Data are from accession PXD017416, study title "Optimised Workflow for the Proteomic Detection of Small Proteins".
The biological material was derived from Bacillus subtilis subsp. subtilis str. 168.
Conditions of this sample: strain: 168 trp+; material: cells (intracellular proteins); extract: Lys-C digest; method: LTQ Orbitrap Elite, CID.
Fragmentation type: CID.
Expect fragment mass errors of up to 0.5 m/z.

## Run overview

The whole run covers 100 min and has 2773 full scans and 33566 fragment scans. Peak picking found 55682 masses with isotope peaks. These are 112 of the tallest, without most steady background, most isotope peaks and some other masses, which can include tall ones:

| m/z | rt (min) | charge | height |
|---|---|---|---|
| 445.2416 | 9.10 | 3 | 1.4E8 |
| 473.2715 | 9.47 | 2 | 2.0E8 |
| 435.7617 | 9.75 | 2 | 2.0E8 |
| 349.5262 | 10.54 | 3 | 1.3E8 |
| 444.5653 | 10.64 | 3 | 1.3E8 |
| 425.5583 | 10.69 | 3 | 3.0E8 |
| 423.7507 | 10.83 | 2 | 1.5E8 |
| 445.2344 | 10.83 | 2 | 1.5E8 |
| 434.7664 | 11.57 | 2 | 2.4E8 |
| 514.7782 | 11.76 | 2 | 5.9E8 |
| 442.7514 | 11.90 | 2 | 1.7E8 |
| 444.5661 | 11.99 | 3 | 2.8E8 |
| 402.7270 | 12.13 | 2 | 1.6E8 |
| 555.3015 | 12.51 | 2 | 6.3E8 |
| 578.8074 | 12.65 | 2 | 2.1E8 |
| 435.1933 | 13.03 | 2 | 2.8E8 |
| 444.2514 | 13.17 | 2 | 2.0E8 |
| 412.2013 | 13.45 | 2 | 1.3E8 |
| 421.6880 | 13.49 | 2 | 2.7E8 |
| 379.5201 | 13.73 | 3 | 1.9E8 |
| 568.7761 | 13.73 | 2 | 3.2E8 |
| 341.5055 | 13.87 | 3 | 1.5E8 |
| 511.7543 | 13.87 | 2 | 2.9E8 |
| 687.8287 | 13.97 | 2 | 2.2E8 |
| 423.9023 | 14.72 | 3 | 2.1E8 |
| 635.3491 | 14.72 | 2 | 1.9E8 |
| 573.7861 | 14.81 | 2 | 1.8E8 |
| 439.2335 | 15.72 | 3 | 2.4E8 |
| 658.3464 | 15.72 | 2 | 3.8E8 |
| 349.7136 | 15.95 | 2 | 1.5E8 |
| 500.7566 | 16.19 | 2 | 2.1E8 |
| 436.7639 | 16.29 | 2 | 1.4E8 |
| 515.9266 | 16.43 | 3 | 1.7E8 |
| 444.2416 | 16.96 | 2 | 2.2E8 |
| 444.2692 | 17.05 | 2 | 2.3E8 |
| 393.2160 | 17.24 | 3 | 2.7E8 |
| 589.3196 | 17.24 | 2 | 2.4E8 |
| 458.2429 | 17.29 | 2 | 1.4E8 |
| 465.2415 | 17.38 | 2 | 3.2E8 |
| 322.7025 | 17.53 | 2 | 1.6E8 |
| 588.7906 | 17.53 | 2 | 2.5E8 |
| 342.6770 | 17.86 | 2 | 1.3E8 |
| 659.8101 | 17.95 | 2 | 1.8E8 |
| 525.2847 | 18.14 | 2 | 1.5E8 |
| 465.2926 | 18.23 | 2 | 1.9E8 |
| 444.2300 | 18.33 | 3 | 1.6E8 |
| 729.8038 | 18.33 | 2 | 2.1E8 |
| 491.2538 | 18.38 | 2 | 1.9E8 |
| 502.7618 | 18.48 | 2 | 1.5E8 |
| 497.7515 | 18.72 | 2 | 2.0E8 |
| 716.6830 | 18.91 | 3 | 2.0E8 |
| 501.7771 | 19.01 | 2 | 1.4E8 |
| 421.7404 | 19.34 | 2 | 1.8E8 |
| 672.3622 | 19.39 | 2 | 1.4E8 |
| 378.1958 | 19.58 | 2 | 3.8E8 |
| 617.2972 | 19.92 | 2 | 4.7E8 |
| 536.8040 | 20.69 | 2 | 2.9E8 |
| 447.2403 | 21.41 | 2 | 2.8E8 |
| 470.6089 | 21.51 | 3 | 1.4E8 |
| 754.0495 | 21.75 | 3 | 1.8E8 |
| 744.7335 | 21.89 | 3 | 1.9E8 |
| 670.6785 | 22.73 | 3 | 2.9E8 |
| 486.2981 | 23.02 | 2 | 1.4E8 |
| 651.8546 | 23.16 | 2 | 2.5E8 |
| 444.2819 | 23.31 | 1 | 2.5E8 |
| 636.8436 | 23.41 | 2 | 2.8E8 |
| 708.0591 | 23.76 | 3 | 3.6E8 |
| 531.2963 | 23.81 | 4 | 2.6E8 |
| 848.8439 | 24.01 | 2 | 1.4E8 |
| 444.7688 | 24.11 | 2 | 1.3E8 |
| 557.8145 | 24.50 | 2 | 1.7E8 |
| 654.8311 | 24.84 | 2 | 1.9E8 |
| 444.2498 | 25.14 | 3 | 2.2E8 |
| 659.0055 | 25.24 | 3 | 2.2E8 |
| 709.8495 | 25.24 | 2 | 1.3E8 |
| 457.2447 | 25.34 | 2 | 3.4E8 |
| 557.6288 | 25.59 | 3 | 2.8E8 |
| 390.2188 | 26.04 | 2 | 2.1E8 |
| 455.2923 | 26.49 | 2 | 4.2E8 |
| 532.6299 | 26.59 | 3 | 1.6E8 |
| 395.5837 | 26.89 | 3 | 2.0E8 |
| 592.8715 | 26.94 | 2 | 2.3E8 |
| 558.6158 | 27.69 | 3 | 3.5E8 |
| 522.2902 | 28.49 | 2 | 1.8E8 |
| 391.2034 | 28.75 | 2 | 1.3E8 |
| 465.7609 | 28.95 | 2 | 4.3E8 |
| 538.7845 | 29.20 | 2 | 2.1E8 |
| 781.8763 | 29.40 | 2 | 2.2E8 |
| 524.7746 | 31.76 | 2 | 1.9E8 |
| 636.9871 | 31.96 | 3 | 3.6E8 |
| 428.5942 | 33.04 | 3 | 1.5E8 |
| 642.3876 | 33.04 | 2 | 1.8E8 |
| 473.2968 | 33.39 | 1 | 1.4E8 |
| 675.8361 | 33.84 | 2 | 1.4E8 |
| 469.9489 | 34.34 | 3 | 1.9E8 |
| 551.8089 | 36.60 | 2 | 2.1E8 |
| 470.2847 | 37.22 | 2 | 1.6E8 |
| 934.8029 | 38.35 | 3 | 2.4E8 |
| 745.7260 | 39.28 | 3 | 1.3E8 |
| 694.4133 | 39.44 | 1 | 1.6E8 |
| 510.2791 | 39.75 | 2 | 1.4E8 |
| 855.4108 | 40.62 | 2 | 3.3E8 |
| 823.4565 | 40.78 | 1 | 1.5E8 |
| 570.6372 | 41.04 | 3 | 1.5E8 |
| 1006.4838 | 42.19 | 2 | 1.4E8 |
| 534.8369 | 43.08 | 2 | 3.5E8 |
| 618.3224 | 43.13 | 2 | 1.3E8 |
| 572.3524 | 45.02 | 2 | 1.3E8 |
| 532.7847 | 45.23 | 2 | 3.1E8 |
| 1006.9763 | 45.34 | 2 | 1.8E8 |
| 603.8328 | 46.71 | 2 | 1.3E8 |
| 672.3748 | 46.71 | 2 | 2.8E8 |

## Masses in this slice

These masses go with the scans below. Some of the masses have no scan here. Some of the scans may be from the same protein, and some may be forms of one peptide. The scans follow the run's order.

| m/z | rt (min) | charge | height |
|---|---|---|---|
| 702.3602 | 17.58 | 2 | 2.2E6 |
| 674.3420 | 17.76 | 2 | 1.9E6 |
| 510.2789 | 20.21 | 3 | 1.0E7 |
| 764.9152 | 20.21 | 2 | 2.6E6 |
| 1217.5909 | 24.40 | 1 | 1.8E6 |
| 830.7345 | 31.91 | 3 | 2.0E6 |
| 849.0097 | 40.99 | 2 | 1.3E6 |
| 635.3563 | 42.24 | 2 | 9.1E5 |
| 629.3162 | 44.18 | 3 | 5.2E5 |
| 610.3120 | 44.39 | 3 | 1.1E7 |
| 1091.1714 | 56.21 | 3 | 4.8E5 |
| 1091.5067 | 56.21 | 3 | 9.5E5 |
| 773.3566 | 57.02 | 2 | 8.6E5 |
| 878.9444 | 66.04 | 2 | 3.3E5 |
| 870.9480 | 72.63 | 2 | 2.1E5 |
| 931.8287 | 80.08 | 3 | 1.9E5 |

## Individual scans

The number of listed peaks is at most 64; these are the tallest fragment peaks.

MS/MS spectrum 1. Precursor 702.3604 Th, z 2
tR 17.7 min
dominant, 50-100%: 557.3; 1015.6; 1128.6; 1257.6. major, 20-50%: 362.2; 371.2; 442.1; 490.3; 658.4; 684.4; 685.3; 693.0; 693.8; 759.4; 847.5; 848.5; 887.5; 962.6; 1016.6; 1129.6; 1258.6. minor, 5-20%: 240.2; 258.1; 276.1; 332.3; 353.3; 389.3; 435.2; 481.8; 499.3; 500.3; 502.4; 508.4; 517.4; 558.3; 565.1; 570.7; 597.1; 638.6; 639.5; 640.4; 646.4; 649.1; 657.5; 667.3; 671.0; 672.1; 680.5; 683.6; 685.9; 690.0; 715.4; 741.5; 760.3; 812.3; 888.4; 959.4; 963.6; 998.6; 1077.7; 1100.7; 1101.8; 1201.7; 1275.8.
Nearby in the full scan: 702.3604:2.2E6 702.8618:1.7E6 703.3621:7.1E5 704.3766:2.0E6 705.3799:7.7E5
Candidates, best first:
* (cam)-RLDDTTQQIEK - 0.55
* RLD(cam)DTTQQIEK - 0.10
* other - 0.35
Explained peaks (first sequence): 276.1 (y2), 389.3 (y3), 517.4 (y4), 847.5 (y7), 962.6 (y8), 481.8 (y8^2), 1077.7 (y9), 442.1 (b3), 557.3 (b4), 658.4 (b5), 759.4 (b6), 887.5 (b7), 1015.6 (b8), 508.4 (b8^2), 1128.6 (b9), 1257.6 (b10), 258.1 (y2-H2O), 371.2 (y3-H2O), 499.3 (y4-H2O), 500.3 (y4-NH3), 640.4 (b5-H2O), 741.5 (b6-H2O), 998.6 (b8-NH3), 693.8 (precursor-H2O^2), 558.3 (b4 isotope), 760.3 (b6 isotope), 848.5 (y7 isotope), 888.4 (b7 isotope), 963.6 (y8 isotope), 1016.6 (b8 isotope), 1129.6 (b9 isotope), 1258.6 (b10 isotope)

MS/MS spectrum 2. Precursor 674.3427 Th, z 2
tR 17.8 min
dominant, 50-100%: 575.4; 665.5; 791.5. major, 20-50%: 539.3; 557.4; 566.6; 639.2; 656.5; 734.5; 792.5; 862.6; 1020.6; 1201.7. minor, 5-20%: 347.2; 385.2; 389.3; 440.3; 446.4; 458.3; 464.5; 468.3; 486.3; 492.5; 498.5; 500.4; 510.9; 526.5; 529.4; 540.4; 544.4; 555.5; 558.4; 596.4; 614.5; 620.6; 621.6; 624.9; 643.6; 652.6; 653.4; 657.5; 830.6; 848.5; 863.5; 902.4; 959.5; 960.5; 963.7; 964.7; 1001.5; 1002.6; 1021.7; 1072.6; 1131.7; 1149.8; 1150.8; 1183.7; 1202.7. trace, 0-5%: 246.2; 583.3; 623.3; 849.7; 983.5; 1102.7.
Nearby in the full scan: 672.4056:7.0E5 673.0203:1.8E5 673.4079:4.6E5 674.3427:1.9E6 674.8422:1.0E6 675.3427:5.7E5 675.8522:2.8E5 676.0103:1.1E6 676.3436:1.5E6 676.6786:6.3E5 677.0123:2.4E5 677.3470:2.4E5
Candidates, best first:
* RLDDTTQQ(deam)IEK - 0.80
* RLDDTTQ(deam)QIEK - 0.20
Explained peaks (first sequence): 389.3 (y3), 848.5 (y7), 963.7 (y8), 596.4 (y10^2), 385.2 (b3), 959.5 (b8), 1072.6 (b9), 1201.7 (b10), 583.3 (b5-H2O), 1183.7 (b10-H2O), 500.4 (b4 or y4-H2O), 665.5 (precursor-H2O^2), 849.7 (y7 isotope), 960.5 (b8 isotope), 964.7 (y8 isotope), 1202.7 (b10 isotope)

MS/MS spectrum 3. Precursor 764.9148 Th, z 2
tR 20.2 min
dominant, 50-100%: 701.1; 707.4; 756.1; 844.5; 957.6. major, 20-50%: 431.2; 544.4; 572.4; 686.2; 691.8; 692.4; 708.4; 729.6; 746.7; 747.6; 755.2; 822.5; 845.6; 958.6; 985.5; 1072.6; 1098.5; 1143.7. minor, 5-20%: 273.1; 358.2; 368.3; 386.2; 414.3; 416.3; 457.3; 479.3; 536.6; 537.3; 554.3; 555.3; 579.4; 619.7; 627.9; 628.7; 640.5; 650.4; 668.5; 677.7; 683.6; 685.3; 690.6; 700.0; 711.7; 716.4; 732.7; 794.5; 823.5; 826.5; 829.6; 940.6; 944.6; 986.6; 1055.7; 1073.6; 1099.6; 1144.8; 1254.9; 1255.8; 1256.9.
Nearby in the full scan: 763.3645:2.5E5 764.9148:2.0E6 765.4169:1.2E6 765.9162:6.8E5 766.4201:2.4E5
Candidates, best first:
* ASNLADIHYIRQK - 0.99
Explained peaks: 431.2 (y3), 544.4 (y4), 707.4 (y5), 844.5 (y6), 957.6 (y7), 479.3 (y7^2), 1072.6 (y8), 1143.7 (y9), 686.2 (y11^2), 729.6 (y12^2), 273.1 (b3), 386.2 (b4), 457.3 (b5), 685.3 (b7), 822.5 (b8), 985.5 (b9), 1098.5 (b10), 627.9 (b11^2), 414.3 (y3-NH3), 826.5 (y6-H2O), 940.6 (y7-NH3), 368.3 (b4-H2O), 554.3 (b6-H2O), 555.3 (b6-NH3), 358.2 (a4), 794.5 (a8), 572.4 (b6 or y9^2), 756.1 (precursor-H2O^2), 708.4 (y5 isotope), 823.5 (b8 isotope), 845.6 (y6 isotope), 958.6 (y7 isotope), 986.6 (b9 isotope), 1073.6 (y8 isotope), 1099.6 (b10 isotope), 1144.8 (y9 isotope)

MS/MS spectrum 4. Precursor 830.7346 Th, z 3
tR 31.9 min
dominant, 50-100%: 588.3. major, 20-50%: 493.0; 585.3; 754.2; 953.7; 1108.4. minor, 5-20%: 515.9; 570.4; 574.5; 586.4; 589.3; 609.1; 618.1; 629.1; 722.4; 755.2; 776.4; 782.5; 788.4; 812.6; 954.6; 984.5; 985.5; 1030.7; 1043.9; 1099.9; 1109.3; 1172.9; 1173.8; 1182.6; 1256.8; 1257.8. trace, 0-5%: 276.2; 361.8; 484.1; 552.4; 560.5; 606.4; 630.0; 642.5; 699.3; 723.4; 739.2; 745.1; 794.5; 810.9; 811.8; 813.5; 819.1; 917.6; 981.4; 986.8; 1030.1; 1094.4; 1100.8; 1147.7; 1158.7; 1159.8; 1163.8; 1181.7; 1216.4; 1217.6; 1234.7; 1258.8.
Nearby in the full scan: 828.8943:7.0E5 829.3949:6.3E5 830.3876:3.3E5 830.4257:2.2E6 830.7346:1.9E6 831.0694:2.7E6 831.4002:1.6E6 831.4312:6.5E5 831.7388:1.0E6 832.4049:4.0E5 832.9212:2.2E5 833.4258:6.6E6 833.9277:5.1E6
Candidates, best first:
* RAIEDHFDYSPELERNLEEK - 0.99
Explained peaks: 276.2 (y2), 788.4 (y6), 917.6 (y7), 1030.7 (y8), 1256.8 (y10), 629.1 (y10^2), 754.2 (y12^2), 953.7 (y15^2), 585.3 (b5), 722.4 (b6), 984.5 (b8), 493.0 (b8^2), 1147.7 (b9), 1234.7 (b10), 618.1 (b10^2), 1108.4 (b18^2), 1172.9 (b19^2), 609.1 (b10-H2O^2), 1099.9 (b18-NH3^2), 586.4 (b5 isotope), 723.4 (b6 isotope), 985.5 (b8 isotope), 1257.8 (y10 isotope)

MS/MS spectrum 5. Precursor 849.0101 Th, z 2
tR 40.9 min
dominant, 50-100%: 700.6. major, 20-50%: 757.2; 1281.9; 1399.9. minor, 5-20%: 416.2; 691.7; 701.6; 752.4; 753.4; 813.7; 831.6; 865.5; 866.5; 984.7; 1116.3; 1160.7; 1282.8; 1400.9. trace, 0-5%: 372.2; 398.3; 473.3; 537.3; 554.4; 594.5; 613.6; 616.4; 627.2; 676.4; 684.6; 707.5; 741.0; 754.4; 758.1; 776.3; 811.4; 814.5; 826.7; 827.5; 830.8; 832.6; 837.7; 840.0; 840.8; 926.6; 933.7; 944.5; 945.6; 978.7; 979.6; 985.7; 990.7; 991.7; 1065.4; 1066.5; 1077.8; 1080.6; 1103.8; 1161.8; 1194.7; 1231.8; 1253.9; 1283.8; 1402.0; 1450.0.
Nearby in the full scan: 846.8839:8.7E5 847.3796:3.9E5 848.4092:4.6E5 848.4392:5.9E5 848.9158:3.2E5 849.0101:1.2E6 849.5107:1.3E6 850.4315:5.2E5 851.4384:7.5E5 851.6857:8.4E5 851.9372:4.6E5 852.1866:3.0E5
Candidates, best first:
* AIIPAAGLGTRFLPATK - 0.99
Explained peaks: 416.2 (y4), 676.4 (y6), 832.6 (y7), 933.7 (y8), 990.7 (y9), 1103.8 (y10), 1160.7 (y11), 1231.8 (y12), 616.4 (y12^2), 1399.9 (y14), 700.6 (y14^2), 757.2 (y15^2), 813.7 (y16^2), 537.3 (b6), 594.5 (b7), 707.5 (b8), 865.5 (b10), 1281.9 (b13), 1450.0 (b15), 398.3 (y4-H2O), 1161.8 (y11 isotope), 1282.8 (b13 isotope), 1400.9 (y14 isotope)

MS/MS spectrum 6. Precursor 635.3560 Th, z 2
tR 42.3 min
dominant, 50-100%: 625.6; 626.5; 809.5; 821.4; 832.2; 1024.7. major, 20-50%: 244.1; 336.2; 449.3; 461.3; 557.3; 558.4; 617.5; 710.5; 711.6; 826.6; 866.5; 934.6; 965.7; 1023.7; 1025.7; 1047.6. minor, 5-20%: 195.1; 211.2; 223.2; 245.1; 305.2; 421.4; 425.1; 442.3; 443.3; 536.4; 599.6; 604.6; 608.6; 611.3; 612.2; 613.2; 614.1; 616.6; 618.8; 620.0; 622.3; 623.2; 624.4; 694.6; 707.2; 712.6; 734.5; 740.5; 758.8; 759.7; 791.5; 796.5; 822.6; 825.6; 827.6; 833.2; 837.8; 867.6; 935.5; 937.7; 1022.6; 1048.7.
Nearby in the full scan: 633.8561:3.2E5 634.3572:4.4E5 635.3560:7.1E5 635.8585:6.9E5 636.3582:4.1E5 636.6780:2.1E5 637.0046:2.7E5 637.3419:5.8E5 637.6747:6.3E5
Candidates, best first: not identified

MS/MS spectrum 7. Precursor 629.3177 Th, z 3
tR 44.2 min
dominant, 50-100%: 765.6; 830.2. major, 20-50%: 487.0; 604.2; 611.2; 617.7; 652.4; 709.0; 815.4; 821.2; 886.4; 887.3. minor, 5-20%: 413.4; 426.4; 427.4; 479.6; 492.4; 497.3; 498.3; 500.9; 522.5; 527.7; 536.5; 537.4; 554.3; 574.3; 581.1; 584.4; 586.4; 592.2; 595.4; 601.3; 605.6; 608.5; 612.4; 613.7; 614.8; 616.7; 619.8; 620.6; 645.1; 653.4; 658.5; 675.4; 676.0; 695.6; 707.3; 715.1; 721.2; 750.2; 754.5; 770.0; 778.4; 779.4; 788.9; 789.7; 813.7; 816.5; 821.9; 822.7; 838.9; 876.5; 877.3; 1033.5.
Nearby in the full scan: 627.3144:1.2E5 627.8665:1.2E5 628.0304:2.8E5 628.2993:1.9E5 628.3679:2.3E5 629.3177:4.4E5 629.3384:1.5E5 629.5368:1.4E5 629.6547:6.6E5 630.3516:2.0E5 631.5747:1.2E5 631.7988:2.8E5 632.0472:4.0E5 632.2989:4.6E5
Candidates, best first:
* LNEIQRVFAYDFE(cam)GK - 0.65
* other - 0.35
Explained peaks: 652.4 (y5), 815.4 (y6), 886.4 (y7), 1033.5 (y8), 645.1 (y10^2), 709.0 (y11^2), 765.6 (y12^2), 830.2 (y13^2), 887.3 (y14^2), 754.5 (b6), 427.4 (b7^2), 500.9 (b8^2), 536.5 (b9^2), 675.4 (b11^2), 653.4 (y5 isotope), 816.5 (y6 isotope)

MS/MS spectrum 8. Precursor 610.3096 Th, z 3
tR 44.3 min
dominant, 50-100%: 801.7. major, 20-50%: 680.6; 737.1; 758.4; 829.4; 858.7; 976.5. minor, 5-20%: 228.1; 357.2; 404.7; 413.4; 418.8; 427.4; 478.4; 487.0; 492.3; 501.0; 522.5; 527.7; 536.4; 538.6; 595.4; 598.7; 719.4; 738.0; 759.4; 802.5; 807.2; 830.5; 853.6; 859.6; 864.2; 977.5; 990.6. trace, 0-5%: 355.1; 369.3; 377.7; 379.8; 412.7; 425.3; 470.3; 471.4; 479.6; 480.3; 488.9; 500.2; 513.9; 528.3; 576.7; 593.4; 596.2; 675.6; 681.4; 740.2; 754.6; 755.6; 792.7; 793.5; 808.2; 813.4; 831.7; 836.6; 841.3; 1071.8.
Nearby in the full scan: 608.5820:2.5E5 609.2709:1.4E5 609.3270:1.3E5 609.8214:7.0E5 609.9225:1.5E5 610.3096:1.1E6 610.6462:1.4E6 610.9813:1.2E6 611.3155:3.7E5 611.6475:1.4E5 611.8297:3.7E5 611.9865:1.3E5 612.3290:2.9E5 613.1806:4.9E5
Candidates, best first:
* LNEIQRVFAYDFEGK - 0.99
Explained peaks: 480.3 (y4), 595.4 (y5), 758.4 (y6), 829.4 (y7), 976.5 (y8), 488.9 (y8^2), 538.6 (y9^2), 680.6 (y11^2), 737.1 (y12^2), 801.7 (y13^2), 858.7 (y14^2), 357.2 (b3), 470.3 (b4), 754.6 (b6), 377.7 (b6^2), 853.6 (b7), 427.4 (b7^2), 501.0 (b8^2), 1071.8 (b9), 536.4 (b9^2), 596.2 (y5 isotope), 759.4 (y6 isotope), 830.5 (y7 isotope), 977.5 (y8 isotope)

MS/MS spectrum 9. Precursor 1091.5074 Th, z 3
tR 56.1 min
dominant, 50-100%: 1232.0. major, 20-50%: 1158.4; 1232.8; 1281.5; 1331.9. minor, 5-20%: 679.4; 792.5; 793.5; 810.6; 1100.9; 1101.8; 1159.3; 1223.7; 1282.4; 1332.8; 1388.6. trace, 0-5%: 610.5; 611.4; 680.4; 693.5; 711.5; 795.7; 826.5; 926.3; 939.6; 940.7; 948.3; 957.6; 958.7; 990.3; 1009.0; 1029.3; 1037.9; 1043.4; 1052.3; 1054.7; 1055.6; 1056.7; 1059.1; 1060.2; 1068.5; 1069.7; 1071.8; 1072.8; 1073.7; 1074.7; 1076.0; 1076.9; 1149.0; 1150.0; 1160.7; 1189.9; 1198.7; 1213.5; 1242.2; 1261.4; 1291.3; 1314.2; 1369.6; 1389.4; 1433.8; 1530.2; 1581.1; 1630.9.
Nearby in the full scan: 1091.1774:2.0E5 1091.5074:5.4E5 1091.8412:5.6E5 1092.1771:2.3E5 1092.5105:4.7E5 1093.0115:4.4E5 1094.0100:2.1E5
Candidates, best first:
* ADYFLTVFDPSGN(deam)TLVNEQFEAEHEEAAK - 0.45
* ADYFLTVFDPSGNTLVNEQ(deam)FEAEHEEAAK - 0.20
* ADYFLTVFDPSGNTLVN(deam)EQFEAEHEEAAK - 0.15
* other - 0.20
Explained peaks (first sequence): 1160.7 (y10), 1630.9 (y14), 1009.0 (y18^2), 1100.9 (y20^2), 1158.4 (y21^2), 1232.0 (y22^2), 1281.5 (y23^2), 1331.9 (y24^2), 1388.6 (y25^2), 610.5 (b5), 711.5 (b6), 810.6 (b7), 957.6 (b8), 1072.8 (b9), 693.5 (b6-H2O), 792.5 (b7-H2O), 939.6 (b8-H2O), 1054.7 (b9-H2O), 793.5 (b7-H2O isotope), 940.7 (b8-H2O isotope), 958.7 (b8 isotope)

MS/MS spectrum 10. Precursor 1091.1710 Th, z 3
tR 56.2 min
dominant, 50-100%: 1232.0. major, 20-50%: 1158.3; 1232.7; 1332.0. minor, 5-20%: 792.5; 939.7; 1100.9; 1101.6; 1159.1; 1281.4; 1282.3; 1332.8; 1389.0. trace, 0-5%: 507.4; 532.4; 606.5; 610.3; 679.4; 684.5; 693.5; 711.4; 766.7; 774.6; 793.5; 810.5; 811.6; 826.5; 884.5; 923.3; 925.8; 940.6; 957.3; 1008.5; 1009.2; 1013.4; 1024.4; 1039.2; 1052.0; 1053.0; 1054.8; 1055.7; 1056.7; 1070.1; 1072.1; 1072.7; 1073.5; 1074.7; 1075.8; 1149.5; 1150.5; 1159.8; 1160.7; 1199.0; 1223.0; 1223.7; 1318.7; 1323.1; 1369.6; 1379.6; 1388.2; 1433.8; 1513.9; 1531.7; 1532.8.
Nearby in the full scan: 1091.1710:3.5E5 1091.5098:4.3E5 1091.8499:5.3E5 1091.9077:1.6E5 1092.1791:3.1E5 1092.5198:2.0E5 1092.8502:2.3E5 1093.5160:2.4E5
Candidates, best first:
* ADYFLTVFDPSGNTLVNEQFEAEHEEAAK - 0.99
Explained peaks: 1052.0 (y19^2), 1100.9 (y20^2), 1158.3 (y21^2), 1232.0 (y22^2), 1281.4 (y23^2), 1332.0 (y24^2), 1388.2 (y25^2), 610.3 (b5), 810.5 (b7), 1072.7 (b9), 1056.7 (b19^2), 693.5 (b6-H2O), 792.5 (b7-H2O), 793.5 (b7-H2O isotope), 811.6 (b7 isotope)

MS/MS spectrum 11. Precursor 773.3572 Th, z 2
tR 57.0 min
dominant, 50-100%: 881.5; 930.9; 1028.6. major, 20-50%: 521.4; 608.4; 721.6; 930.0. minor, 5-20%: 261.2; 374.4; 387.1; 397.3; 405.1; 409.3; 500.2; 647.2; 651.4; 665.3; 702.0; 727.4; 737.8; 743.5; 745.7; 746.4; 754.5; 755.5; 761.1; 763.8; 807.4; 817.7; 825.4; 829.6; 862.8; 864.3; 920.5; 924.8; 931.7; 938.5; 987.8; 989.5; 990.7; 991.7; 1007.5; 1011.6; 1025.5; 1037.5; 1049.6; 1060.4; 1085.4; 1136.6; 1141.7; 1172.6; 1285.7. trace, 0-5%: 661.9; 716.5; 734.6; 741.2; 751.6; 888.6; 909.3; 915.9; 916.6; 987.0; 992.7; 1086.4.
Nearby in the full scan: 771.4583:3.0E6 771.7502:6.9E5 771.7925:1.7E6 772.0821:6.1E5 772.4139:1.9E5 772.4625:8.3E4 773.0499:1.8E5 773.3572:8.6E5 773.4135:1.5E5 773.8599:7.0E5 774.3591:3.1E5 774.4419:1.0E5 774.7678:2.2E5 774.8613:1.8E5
Candidates, best first:
* EDC(cam)LFC(cam)LSFLNK - 0.99
Explained peaks: 261.2 (y2), 374.4 (y3), 521.4 (y4), 608.4 (y5), 721.6 (y6), 881.5 (y7), 1028.6 (y8), 1141.7 (y9), 651.4 (y10^2), 405.1 (b3), 665.3 (b5), 825.4 (b6), 938.5 (b7), 1025.5 (b8), 1172.6 (b9), 1285.7 (b10), 1011.6 (y8-NH3), 387.1 (b3-H2O), 500.2 (b4-H2O), 647.2 (b5-H2O), 807.4 (b6-H2O), 920.5 (b7-H2O), 1007.5 (b8-H2O)

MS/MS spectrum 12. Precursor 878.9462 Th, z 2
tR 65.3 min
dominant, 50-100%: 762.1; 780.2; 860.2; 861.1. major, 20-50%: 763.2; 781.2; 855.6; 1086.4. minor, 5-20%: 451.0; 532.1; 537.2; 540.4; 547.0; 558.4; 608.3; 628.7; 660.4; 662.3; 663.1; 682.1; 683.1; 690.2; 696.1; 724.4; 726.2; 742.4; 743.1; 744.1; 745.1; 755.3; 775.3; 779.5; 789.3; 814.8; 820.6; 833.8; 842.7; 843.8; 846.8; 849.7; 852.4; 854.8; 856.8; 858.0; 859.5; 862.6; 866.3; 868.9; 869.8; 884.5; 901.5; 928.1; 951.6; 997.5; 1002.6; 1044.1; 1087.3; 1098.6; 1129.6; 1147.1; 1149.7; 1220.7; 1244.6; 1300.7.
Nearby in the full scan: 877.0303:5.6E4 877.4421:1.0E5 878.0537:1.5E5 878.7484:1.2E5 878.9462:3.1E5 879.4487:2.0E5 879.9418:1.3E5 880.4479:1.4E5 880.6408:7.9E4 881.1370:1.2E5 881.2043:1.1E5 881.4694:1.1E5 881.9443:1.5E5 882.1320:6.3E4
Candidates, best first:
* (+26)-LGFITTTLEFAM(ox)QDK - 0.80
* other - 0.20
Explained peaks: 537.2 (y4), 608.3 (y5), 755.3 (y6), 884.5 (y7), 997.5 (y8), 1098.6 (y9), 1300.7 (y11), 558.4 (b5), 1002.6 (b9), 1149.7 (b10), 1220.7 (b11), 540.4 (b5-H2O), 742.4 (b7-H2O), 855.6 (b8-H2O)

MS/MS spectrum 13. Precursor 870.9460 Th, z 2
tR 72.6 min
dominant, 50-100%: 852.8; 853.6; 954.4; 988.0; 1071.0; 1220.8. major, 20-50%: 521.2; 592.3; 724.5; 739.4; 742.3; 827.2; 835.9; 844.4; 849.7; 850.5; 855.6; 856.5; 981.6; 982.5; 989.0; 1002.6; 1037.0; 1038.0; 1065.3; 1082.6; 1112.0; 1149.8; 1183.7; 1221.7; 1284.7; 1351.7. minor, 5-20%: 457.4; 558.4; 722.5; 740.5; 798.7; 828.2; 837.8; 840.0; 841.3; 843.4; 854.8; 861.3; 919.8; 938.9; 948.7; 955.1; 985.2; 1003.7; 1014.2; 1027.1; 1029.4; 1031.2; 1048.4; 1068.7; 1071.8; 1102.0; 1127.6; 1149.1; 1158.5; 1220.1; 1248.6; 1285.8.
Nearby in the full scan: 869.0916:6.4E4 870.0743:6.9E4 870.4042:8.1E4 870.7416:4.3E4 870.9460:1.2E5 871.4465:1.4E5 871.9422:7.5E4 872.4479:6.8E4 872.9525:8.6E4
Candidates, best first:
* (+26)-LGFITTTLEFAMQDK - 0.80
* other - 0.20
Explained peaks: 521.2 (y4), 592.3 (y5), 739.4 (y6), 981.6 (y8), 1082.6 (y9), 1183.7 (y10), 1284.7 (y11), 457.4 (b4), 558.4 (b5), 1002.6 (b9), 1149.8 (b10), 1220.8 (b11), 1351.7 (b12), 722.5 (y6-NH3), 855.6 (b8-H2O), 740.5 (y6 isotope), 856.5 (b8-H2O isotope), 982.5 (y8 isotope), 1003.7 (b9 isotope), 1221.7 (b11 isotope), 1285.8 (y11 isotope)

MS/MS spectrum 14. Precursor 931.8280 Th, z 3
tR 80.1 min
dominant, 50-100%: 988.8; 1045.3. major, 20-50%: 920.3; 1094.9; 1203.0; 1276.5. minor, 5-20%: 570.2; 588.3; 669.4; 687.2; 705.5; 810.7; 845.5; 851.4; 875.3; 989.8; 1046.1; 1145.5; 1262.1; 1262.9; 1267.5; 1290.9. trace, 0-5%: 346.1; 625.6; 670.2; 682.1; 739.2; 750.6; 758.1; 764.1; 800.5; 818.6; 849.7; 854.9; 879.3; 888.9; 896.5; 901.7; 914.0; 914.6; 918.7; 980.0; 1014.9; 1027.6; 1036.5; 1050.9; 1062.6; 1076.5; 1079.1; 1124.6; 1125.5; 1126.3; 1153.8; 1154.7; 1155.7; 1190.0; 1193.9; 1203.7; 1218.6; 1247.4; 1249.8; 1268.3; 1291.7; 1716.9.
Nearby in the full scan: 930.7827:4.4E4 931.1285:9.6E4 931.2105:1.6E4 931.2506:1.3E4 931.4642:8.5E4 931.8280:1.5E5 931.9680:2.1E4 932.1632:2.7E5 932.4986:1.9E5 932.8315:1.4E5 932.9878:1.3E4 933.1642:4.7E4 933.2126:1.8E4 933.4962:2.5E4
Candidates, best first:
* ELFDTVINLEEQIGSLYRQLGDLK - 0.99
Explained peaks: 1249.8 (y11), 625.6 (y11^2), 682.1 (y12^2), 810.7 (y14^2), 875.3 (y15^2), 988.8 (y17^2), 1045.3 (y18^2), 1094.9 (y19^2), 1145.5 (y20^2), 1203.0 (y21^2), 1276.5 (y22^2), 888.9 (y23^3), 705.5 (b6), 901.7 (b16^2), 800.5 (b7-H2O), 1027.6 (b9-H2O)

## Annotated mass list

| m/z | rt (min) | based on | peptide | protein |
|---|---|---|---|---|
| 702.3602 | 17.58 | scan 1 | (cam)-RLDDTTQQIEK (uncertain) | yabA, if the peptide is right |
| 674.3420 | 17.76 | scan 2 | RLDDTTQQ(deam)IEK (site uncertain) | yabA |
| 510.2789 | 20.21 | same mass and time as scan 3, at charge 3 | ASNLADIHYIRQK | gtaB |
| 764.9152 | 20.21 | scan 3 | ASNLADIHYIRQK | gtaB |
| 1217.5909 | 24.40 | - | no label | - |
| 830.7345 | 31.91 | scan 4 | RAIEDHFDYSPELERNLEEK | gtaB |
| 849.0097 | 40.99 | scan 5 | AIIPAAGLGTRFLPATK | gtaB |
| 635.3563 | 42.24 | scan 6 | no label | - |
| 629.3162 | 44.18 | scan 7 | LNEIQRVFAYDFE(cam)GK (uncertain) | gtaB, if the peptide is right |
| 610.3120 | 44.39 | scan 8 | LNEIQRVFAYDFEGK | gtaB |
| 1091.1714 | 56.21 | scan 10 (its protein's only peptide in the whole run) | ADYFLTVFDPSGNTLVNEQFEAEHEEAAK | yhzD (rests on one peptide) |
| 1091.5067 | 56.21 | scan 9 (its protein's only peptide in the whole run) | ADYFLTVFDPSGN(deam)TLVNEQFEAEHEEAAK (only a guess) | yhzD, if the peptide is right (rests on one peptide) |
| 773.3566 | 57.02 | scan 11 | EDC(cam)LFC(cam)LSFLNK | yabA |
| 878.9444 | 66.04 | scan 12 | (+26)-LGFITTTLEFAM(ox)QDK (uncertain) | gtaB, if the peptide is right |
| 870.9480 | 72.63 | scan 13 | (+26)-LGFITTTLEFAMQDK (uncertain) | gtaB, if the peptide is right |
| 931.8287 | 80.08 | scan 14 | ELFDTVINLEEQIGSLYRQLGDLK | yabA |

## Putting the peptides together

- Scans 2, 11 and 14: 3 peptides of Replication initiation control protein YabA (yabA, P37542). These scans cover residues 5-28, 51-61 and 107-118 of its 119 residues. Scan 1 may belong here too.
- Scans 3, 4, 5 and 8: 4 peptides of UTP--glucose-1-phosphate uridylyltransferase (gtaB, Q05852). These scans cover residues 7-23, 62-81, 93-105 and 237-251 of its 292 residues. Scans 7, 12 and 13 may belong here too.